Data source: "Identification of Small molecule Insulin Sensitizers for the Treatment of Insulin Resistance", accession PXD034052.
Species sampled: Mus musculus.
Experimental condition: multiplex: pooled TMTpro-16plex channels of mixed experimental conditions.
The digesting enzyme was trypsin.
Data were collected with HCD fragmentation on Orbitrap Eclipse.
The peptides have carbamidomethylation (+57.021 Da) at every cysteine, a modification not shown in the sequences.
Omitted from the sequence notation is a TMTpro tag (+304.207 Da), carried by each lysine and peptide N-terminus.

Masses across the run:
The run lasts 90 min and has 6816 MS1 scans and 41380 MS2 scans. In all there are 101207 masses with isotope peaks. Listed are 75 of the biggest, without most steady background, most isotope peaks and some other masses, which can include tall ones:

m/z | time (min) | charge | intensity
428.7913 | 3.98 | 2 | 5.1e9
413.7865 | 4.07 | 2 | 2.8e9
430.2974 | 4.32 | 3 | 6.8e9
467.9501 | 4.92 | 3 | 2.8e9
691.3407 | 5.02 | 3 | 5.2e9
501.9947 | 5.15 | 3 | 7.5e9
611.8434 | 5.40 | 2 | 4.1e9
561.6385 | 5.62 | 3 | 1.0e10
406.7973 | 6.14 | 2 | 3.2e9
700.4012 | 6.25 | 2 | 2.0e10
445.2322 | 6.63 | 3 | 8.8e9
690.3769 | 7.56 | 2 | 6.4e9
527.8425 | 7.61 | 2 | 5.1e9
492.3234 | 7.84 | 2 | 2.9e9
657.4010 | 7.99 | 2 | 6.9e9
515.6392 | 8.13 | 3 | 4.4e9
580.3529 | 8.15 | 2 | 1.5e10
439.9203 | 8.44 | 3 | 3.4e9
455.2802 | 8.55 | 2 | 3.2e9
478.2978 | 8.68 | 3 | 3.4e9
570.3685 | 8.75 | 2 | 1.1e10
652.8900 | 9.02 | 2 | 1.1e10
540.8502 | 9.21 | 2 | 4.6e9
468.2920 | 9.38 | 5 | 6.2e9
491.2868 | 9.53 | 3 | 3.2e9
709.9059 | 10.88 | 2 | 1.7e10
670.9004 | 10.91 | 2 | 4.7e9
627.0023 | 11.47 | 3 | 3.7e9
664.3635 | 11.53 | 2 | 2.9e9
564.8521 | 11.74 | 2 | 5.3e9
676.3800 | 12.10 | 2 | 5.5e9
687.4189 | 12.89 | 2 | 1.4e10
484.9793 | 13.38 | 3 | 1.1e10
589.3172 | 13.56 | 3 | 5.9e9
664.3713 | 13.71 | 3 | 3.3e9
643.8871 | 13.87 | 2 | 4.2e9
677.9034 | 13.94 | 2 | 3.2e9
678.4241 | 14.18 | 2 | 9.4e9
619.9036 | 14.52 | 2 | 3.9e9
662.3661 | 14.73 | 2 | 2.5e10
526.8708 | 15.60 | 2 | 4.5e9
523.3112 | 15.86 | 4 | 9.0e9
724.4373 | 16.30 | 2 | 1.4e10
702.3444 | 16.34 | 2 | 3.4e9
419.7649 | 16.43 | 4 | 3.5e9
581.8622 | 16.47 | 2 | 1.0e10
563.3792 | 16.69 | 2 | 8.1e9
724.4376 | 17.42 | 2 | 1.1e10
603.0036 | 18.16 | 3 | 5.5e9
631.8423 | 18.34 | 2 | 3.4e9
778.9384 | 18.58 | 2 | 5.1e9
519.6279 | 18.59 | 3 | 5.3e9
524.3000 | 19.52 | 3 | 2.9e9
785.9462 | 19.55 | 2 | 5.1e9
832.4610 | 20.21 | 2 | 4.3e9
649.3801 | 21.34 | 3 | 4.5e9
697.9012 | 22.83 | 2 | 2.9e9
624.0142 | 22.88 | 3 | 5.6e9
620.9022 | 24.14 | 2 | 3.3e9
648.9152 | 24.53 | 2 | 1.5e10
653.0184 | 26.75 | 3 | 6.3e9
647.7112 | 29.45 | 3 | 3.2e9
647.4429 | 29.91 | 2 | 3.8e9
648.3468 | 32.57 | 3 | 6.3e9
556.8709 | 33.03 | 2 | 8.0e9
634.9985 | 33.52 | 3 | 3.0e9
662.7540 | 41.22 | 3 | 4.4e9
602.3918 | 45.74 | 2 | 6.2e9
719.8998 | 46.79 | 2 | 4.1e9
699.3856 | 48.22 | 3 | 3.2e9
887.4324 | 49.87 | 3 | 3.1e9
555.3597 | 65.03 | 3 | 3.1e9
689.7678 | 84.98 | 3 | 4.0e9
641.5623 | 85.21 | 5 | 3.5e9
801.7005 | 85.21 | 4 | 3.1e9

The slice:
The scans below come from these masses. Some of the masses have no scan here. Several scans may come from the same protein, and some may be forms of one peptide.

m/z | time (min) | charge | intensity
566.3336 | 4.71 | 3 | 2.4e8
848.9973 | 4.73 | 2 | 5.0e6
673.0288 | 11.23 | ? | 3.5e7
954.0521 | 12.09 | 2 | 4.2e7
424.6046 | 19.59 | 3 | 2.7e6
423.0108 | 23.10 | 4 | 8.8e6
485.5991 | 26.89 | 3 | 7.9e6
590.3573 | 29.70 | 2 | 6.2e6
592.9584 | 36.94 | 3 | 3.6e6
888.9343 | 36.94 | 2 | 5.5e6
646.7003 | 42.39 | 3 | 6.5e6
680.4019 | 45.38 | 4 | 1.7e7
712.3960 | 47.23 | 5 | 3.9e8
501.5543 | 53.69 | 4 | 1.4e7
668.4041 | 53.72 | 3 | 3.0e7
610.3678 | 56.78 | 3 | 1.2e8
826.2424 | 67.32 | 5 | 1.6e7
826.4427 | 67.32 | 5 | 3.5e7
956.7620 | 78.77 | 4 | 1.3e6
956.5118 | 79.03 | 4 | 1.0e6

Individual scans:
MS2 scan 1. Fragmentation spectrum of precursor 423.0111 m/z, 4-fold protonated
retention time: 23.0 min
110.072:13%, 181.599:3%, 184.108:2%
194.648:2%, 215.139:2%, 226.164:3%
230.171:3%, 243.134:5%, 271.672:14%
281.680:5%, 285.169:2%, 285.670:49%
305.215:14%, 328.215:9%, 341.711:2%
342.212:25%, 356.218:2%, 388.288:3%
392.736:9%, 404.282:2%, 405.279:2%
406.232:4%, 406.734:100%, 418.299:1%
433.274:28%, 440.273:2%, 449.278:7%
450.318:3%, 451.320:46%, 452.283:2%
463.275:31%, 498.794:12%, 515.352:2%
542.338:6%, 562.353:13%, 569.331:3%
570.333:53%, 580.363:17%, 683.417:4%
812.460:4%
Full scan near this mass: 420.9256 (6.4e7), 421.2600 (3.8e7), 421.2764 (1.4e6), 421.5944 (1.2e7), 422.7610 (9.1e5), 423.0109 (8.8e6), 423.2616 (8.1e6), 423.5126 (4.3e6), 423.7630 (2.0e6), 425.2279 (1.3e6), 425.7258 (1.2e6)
Rank 1: QHIELALEK [99%]
Protein: MICOS complex subunit Mic60 (Immt, Q8CAQ8)
Marked peaks:
110.072: H immonium
215.139: IE-CO internal
226.164: y1^2
243.134: IE internal
281.680: y2-H2O^2
285.670: b2^2
305.215: whole tag
342.212: b3^2
356.218: IEL internal
405.279: a1
406.734: b4^2
433.274: b1
451.320: y1
463.275: b5^2
498.794: b6^2
542.338: a2
562.353: y2-H2O
570.333: b2
580.363: y2
683.417: b3
812.460: b4

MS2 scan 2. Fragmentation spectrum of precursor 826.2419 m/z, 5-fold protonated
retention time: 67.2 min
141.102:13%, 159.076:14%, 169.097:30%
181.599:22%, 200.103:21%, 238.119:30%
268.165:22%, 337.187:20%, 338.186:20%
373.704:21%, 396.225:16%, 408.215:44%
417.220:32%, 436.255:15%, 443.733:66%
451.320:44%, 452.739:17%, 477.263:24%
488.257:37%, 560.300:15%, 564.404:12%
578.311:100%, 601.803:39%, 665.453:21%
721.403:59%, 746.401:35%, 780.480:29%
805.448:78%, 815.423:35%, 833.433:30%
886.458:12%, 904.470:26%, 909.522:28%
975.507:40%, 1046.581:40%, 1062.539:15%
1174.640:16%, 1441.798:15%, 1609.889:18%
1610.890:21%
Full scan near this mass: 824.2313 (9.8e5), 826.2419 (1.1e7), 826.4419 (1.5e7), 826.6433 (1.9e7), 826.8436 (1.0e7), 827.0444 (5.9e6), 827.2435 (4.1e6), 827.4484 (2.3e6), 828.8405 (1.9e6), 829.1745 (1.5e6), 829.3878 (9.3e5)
Rank 1: GDTPASAASTGAAQIISAAGDTLSVPAPAVQHEDTIK [90%]
Protein: MICOS complex subunit Mic60 (Immt, Q8CAQ8)
Marked peaks:
141.102: PA-CO internal
159.076: AS internal
169.097: PA internal
200.103: AQ internal
268.165: VPA internal
337.187: PAPA internal
396.225: PAVQ internal
436.255: PAPAV internal
451.320: y1
477.263: b2
560.300: b3-H2O
564.404: y2
578.311: b3
665.453: y3
721.403: y10^2
746.401: b5
780.480: y4
805.448: y12^2
815.423: b6-H2O
833.433: b6
886.458: b7-H2O
904.470: b7
909.522: y5
975.507: b8
1046.581: y6
1062.539: b9
1174.640: y7
1441.798: y10
1609.889: y12
1610.890: y12+i

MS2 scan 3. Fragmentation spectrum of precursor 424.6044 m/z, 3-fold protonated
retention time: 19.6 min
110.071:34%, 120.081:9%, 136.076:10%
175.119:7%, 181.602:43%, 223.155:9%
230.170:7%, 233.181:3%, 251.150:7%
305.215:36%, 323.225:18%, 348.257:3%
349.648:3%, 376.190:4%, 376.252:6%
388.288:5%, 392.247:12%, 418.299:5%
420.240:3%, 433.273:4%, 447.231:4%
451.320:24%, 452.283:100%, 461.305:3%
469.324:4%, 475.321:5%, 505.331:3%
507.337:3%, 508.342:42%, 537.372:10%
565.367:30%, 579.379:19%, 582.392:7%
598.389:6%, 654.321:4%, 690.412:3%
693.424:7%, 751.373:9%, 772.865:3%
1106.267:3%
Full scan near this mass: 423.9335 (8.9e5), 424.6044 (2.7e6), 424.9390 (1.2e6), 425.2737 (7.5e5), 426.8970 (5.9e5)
Rank 1: no reliable match

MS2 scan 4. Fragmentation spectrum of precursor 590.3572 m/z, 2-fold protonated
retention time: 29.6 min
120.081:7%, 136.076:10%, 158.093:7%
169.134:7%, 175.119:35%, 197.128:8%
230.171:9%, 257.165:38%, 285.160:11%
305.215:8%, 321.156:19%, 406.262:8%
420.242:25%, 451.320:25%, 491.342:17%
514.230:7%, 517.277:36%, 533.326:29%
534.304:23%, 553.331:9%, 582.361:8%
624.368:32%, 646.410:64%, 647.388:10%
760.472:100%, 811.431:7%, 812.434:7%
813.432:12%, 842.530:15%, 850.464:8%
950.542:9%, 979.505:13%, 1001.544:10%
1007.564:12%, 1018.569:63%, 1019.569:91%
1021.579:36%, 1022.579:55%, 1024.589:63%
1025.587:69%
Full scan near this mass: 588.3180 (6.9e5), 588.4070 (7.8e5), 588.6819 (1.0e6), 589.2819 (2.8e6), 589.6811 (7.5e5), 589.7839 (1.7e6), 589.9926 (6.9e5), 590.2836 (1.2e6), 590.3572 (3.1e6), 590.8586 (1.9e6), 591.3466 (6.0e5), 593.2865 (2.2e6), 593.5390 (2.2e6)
Rank 1: DLLPVYR [99%]
Protein: Pyridoxal kinase (Pdxk, Q8K183)
Marked peaks:
136.076: Y immonium
158.093: y1-NH3
175.119: y1
305.215: whole tag
321.156: y2-NH3
420.242: b1
517.277: y4-NH3
533.326: b2
534.304: y4
646.410: b3
647.388: y5
760.472: y6
842.530: b5

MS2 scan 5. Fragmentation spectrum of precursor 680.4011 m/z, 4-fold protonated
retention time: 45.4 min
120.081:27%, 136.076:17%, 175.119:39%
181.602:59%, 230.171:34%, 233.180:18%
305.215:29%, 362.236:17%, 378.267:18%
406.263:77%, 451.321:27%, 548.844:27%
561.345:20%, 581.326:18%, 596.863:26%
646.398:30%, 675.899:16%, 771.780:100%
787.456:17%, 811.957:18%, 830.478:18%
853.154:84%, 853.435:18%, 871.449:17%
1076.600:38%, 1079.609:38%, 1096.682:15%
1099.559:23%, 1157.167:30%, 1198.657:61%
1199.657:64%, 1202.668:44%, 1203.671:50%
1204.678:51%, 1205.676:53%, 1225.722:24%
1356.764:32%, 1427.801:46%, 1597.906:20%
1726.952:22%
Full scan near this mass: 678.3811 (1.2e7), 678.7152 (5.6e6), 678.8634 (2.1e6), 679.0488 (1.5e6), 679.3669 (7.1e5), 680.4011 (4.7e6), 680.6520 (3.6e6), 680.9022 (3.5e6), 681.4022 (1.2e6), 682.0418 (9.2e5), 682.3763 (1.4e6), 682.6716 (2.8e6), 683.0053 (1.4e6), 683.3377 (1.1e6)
Rank 1: TPGKEAVAMESFAKALR [99%]
Protein: T-complex protein 1 subunit beta (Cct2, P80314)
Marked peaks:
120.081: F immonium
175.119: y1
305.215: whole tag
378.267: a1
406.263: b1
548.844: y7^2
561.345: b5^2
596.863: b6^2
646.398: b7^2
675.899: parent-H2O^4
771.780: y16^3
787.456: b14^3
811.957: b10^2
1096.682: y7
1157.167: y16^2
1225.722: y8
1356.764: y9
1427.801: y10
1597.906: y12
1726.952: y13

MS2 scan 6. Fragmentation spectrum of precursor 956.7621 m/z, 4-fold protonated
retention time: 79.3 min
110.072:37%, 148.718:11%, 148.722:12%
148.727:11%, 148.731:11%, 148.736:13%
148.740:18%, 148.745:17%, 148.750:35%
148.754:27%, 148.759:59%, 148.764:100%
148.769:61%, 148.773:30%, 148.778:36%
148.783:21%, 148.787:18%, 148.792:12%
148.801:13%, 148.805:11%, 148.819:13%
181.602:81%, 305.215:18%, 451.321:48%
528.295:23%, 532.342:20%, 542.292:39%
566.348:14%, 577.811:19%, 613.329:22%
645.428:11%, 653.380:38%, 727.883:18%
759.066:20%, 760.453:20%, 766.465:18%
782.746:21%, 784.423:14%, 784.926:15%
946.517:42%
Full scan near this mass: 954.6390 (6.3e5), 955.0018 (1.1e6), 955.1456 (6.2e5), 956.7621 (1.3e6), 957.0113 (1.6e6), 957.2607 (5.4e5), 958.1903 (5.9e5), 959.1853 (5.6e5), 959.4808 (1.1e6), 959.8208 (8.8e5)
Rank 1: NLIDEGHAATQLVNQLHDAIIENENLSDK picked at isotope +1 [90%]
Protein: Replication factor C subunit 4 (Rfc4, Q99J62)
Marked peaks:
110.072: H immonium
305.215: whole tag
451.321: y1
532.342: b2
542.292: b7^2
566.348: y2
577.811: b8^2
613.329: b9^2
645.428: b3
653.380: y3
727.883: b11^2
760.453: b4
766.465: y4
784.423: b12^2
784.926: b12^2+i
946.517: b6

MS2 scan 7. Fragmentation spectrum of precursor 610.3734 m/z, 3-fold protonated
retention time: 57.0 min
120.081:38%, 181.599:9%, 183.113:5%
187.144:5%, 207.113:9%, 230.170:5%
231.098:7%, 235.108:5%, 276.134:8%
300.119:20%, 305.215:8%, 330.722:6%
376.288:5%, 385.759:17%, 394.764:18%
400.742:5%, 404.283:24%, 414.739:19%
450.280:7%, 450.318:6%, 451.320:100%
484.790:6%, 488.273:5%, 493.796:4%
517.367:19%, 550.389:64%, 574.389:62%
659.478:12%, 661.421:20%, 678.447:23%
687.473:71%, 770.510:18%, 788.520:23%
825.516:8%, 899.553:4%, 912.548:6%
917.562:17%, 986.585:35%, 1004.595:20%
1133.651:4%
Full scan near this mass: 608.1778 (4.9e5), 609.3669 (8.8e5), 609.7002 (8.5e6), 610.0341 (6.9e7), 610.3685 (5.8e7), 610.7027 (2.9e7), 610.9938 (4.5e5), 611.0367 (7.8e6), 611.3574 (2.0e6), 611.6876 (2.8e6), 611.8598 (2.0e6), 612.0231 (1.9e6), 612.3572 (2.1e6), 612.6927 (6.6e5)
Rank 1: VLGITESFQVK [99%]
Protein: T-complex protein 1 subunit beta (Cct2, P80314)
Marked peaks:
120.081: F immonium
207.113: SF-CO internal
231.098: TE internal
235.108: SF internal
276.134: FQ internal
305.215: whole tag
376.288: a1
404.283: b1
451.320: y1
517.367: b2
550.389: y2
574.389: b3
659.478: a4
661.421: y3-NH3
678.447: y3
687.473: b4
770.510: b5-H2O
788.520: b5
825.516: y4
899.553: b6-H2O
912.548: y5
917.562: b6
986.585: b7-H2O
1004.595: b7
1133.651: b8-H2O

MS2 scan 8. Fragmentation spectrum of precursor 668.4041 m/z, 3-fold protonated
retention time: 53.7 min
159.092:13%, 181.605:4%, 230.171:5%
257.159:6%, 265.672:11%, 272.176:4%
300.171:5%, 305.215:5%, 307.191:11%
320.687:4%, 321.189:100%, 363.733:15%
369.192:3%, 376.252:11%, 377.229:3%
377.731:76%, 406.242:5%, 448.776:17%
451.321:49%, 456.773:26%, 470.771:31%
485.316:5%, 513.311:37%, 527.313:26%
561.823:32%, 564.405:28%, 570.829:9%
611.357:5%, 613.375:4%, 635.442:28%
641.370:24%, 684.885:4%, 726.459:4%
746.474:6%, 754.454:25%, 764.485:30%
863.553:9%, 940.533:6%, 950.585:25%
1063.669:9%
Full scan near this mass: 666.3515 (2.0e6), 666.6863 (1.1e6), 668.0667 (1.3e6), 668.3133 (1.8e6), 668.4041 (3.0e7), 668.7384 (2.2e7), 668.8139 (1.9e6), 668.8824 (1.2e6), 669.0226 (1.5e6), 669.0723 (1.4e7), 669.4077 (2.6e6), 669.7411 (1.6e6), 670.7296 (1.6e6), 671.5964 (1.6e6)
Rank 1: AHQLWLSVEALK [99%]
Protein: MICOS complex subunit Mic60 (Immt, Q8CAQ8)
Marked peaks:
159.092: W immonium
257.159: b2^2
272.176: LW-CO internal
300.171: LW internal
305.215: whole tag
321.189: b3^2
376.252: b1
377.731: b4^2
451.321: y1
470.771: b5^2
485.316: a2
513.311: b2
527.313: b6^2
561.823: b7-H2O^2
564.405: y2
570.829: b7^2
611.357: b8-H2O^2
613.375: a3
635.442: y3
641.370: b3
684.885: b9^2
726.459: a4
746.474: y4-H2O
754.454: b4
764.485: y4
863.553: y5
940.533: b5
950.585: y6
1063.669: y7

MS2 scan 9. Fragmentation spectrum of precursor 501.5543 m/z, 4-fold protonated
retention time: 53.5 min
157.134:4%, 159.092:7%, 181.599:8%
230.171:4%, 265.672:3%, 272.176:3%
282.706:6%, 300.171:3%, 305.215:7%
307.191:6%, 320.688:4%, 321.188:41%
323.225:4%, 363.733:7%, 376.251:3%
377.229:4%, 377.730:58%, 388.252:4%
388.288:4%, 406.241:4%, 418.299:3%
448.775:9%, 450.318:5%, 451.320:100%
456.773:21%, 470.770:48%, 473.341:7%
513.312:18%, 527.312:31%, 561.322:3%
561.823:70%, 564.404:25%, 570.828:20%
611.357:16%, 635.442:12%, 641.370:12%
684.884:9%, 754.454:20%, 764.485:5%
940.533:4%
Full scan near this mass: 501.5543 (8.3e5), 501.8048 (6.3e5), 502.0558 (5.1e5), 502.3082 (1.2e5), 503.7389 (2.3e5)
The same neutral mass as scan 8, in a different charge state and at about the same time. Recurring here: that scan's b5^2, b6^2, b7^2, b9^2, y1, y2, y3 and y4.
Rank 1: AHQLWLSVEALK [99%]
Protein: MICOS complex subunit Mic60 (Immt, Q8CAQ8)
Marked peaks:
159.092: W immonium
272.176: LW-CO internal
282.706: y2^2
300.171: LW internal
305.215: whole tag
321.188: b3^2
376.251: b1
377.730: b4^2
451.320: y1
470.770: b5^2
513.312: b2
527.312: b6^2
561.823: b7-H2O^2
564.404: y2
570.828: b7^2
611.357: b8-H2O^2
635.442: y3
641.370: b3
684.884: b9^2
754.454: b4
764.485: y4
940.533: b5

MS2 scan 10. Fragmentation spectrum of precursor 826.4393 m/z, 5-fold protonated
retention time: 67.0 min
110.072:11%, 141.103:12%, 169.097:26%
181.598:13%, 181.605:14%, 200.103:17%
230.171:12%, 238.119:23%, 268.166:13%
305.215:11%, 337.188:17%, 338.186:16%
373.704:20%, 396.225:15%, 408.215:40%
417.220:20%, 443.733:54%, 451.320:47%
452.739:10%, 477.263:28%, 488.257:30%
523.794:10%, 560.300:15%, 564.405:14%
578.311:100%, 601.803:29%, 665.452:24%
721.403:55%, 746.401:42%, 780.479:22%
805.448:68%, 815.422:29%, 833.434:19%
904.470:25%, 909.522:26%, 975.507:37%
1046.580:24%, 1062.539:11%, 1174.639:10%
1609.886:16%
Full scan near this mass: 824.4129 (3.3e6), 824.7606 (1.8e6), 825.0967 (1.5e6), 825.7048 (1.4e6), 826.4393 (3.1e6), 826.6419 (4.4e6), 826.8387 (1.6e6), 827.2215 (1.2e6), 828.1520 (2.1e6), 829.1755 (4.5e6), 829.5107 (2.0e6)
Against scan 2, this peptide measures about 0.99 Da heavier. Recurring here: scan 2's y3, y4, y5, y6, y7, y10^2, y12 and y12^2.
Rank 1: GDTPASAASTGAAQ[+0.9840]IISAAGDTLSVPAPAVQHEDTIK [75%]; else GDTPASAASTGAAQIISAAGDTLSVPAPAVQHEDTIK picked at isotope +1 [15%]
The 1 Da shift has two readings: isotope or deamidation.
Protein: MICOS complex subunit Mic60 (Immt, Q8CAQ8)
Marked peaks under the best match:
110.072: H immonium
141.103: PA-CO internal
169.097: PA internal
200.103: GAA internal
268.166: VPA internal
305.215: whole tag
337.188: PAPA internal
396.225: PAVQ internal
451.320: y1
477.263: b2
523.794: y6^2
560.300: b3-H2O
564.405: y2
578.311: b3
665.452: y3
721.403: y10^2
746.401: b5
780.479: y4
805.448: y12^2
815.422: b6-H2O
833.434: b6
904.470: b7
909.522: y5
975.507: b8
1046.580: y6
1062.539: b9
1174.639: y7
1609.886: y12

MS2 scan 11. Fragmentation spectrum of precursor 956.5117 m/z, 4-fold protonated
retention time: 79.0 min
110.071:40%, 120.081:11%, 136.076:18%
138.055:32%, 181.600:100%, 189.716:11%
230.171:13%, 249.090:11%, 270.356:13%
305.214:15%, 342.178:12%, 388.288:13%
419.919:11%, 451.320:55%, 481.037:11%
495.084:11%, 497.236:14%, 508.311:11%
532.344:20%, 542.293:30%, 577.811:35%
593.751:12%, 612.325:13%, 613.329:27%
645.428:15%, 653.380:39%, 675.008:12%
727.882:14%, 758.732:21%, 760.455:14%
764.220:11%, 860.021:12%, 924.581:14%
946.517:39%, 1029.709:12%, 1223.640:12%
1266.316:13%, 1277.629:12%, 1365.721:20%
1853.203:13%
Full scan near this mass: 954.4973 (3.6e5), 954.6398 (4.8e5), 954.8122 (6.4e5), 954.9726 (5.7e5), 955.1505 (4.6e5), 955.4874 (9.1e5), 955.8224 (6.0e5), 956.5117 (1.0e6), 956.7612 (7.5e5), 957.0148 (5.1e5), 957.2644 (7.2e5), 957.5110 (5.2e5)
Rank 1: NLIDEGHAATQLVNQLHDAIIENENLSDK [90%]
Protein: Replication factor C subunit 4 (Rfc4, Q99J62)
Marked peaks:
110.071: H immonium
305.214: whole tag
342.178: VNQ internal
451.320: y1
532.344: b2
542.293: b7^2
577.811: b8^2
613.329: b9^2
645.428: b3
653.380: y3
727.882: b11^2
758.732: b18^3
760.455: b4
946.517: b6
1365.721: y9

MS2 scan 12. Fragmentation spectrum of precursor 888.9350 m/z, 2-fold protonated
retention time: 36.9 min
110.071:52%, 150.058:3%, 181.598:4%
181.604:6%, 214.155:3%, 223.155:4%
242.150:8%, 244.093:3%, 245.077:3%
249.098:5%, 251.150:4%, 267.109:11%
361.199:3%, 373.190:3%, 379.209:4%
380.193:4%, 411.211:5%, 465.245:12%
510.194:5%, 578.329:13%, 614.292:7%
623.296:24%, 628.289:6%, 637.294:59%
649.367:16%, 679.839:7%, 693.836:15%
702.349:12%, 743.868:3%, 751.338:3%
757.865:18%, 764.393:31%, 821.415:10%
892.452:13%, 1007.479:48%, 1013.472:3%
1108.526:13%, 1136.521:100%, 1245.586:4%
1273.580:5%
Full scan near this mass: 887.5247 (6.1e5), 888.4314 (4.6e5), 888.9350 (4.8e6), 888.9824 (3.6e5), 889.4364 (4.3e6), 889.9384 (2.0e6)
Rank 1: CLADGADEHLQLM [99%]
Protein: Replication factor C subunit 4 (Rfc4, Q99J62)
Marked peaks:
110.071: H immonium
150.058: y1
214.155: LQ-CO internal
223.155: HL-CO internal
242.150: LQ internal
244.093: ADG internal
245.077: DE internal
249.098: EH-H2O internal
251.150: HL internal
267.109: EH internal
373.190: y3-H2O
379.209: HLQ internal
380.193: EHL internal
465.245: b1
578.329: b2
628.289: b9-H2O^2
637.294: b9^2
649.367: b3
693.836: b10^2
757.865: b11^2
764.393: b4
821.415: b5
892.452: b6
1007.479: b7
1013.472: y9
1108.526: a8
1136.521: b8
1245.586: a9
1273.580: b9

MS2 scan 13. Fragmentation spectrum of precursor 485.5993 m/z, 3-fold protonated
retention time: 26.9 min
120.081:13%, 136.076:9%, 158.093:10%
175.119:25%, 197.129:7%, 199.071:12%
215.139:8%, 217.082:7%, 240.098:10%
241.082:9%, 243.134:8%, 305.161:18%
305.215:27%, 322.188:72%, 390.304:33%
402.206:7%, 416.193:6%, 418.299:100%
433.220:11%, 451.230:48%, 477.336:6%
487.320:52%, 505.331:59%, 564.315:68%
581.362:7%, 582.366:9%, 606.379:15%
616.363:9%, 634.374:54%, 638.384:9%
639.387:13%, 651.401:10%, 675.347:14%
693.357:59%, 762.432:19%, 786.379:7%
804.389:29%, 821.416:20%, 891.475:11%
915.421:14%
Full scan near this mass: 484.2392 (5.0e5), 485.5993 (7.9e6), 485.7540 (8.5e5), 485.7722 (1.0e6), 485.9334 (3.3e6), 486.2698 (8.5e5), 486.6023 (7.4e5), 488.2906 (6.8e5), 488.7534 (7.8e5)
Rank 1: LSEQELEFR [99%]
Protein: MICOS complex subunit Mic60 (Immt, Q8CAQ8)
Marked peaks:
120.081: F immonium
158.093: y1-NH3
175.119: y1
199.071: SE-H2O internal
215.139: EL-CO internal
217.082: SE internal
243.134: EL internal
305.161: y2-NH3
305.215: whole tag
322.188: y2
390.304: a1
402.206: y6-H2O^2
418.299: b1
433.220: y3-H2O
451.230: y3
477.336: a2
487.320: b2-H2O
505.331: b2
564.315: y4
606.379: a3
616.363: b3-H2O
634.374: b3
675.347: y5-H2O
693.357: y5
762.432: b4
804.389: y6-NH3
821.416: y6
891.475: b5

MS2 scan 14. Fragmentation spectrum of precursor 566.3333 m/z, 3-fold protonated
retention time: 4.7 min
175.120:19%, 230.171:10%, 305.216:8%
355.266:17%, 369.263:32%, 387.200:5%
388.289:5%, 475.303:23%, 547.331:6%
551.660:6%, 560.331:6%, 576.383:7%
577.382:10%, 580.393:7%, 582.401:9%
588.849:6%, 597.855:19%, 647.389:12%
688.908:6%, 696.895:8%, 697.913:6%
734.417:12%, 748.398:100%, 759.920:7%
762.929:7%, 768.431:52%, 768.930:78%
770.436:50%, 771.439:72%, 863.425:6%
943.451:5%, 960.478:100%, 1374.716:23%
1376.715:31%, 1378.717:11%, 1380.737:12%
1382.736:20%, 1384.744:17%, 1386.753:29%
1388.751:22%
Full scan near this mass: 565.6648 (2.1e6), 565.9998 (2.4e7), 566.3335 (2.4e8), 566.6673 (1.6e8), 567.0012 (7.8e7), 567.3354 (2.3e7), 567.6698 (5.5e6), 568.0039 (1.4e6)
Rank 1: KPDGSTVTQR [99%]
Protein: Pyridoxal kinase (Pdxk, Q8K183)
Marked peaks:
175.120: y1
305.216: whole tag
369.263: b1^2
387.200: y3-NH3
475.303: b3^2
547.331: b5^2
560.331: parent-H2O^3
588.849: b6-H2O^2
597.855: b6^2
647.389: b7^2
688.908: b8-H2O^2
697.913: b8^2
748.398: y7
863.425: y8
943.451: y9-NH3
960.478: y9

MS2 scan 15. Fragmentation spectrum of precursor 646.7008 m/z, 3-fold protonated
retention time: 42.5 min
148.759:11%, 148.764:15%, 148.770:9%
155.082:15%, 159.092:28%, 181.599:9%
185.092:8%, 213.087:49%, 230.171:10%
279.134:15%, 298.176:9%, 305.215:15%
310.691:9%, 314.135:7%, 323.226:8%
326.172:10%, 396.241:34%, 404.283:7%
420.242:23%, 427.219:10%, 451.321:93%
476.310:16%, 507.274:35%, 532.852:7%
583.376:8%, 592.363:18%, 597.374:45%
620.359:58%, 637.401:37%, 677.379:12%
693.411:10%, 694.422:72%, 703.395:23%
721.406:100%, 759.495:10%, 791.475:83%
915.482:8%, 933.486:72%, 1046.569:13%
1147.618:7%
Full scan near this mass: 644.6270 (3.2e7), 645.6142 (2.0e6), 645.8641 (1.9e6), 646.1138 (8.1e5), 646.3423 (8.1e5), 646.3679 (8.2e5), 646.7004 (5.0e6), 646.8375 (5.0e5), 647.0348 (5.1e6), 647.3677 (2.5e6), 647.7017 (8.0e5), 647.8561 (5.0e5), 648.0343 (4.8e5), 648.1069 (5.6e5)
Rank 1: DSITPDITPGWK [99%]
Protein: MICOS complex subunit Mic60 (Immt, Q8CAQ8)
Marked peaks:
155.082: PG internal
159.092: W immonium
185.092: PD-CO internal
213.087: PD internal
305.215: whole tag
310.691: y2-NH3^2
314.135: TPD internal
326.172: PDI internal
396.241: y4^2
420.242: b1
427.219: ITPD internal
451.321: y1
507.274: b2
592.363: a3
620.359: b3
637.401: y2
693.411: a4
694.422: y3
703.395: b4-H2O
721.406: b4
791.475: y4
915.482: b6-H2O
933.486: b6
1046.569: b7
1147.618: b8

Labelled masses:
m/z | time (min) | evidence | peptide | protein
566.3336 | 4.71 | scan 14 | KPDGSTVTQR | Pdxk
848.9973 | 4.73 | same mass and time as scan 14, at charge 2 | KPDGSTVTQR | Pdxk
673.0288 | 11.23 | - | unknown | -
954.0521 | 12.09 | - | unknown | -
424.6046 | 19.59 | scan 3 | unknown | -
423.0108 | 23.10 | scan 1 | QHIELALEK | Immt
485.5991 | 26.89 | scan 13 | LSEQELEFR | Immt
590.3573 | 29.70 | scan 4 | DLLPVYR | Pdxk
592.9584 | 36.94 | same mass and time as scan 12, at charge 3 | CLADGADEHLQLM | Rfc4
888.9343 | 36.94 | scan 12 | CLADGADEHLQLM | Rfc4
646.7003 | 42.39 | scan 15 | DSITPDITPGWK | Immt
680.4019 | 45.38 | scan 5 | TPGKEAVAMESFAKALR | Cct2
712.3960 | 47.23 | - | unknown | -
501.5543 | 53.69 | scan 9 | AHQLWLSVEALK | Immt
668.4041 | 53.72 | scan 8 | AHQLWLSVEALK | Immt
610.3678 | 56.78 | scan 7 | VLGITESFQVK | Cct2
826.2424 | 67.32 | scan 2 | GDTPASAASTGAAQIISAAGDTLSVPAPAVQHEDTIK | Immt
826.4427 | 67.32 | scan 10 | GDTPASAASTGAAQ[+0.9840]IISAAGDTLSVPAPAVQHEDTIK (uncertain) | Immt
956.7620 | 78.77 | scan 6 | NLIDEGHAATQLVNQLHDAIIENENLSDK picked at isotope +1 | Rfc4
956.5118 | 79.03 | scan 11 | NLIDEGHAATQLVNQLHDAIIENENLSDK | Rfc4

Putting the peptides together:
- Scans 1, 2, 8, 9, 10, 13 and 15: 5 peptides of MICOS complex subunit Mic60 (Immt, Q8CAQ8). These scans cover residues 133-169, 373-384, 427-435, 516-524 and 565-576 of its 757 residues.
- Scans 4 and 14: 2 peptides of Pyridoxal kinase (Pdxk, Q8K183). These scans cover residues 131-137 and 209-218 of its 312 residues.
- Scans 5 and 7: 2 peptides of T-complex protein 1 subunit beta (Cct2, P80314). These scans cover residues 428-444 and 490-500 of its 535 residues.
- Scans 6, 11 and 12: 2 peptides of Replication factor C subunit 4 (Rfc4, Q99J62). These scans cover residues 295-323 and 338-350 of its 364 residues.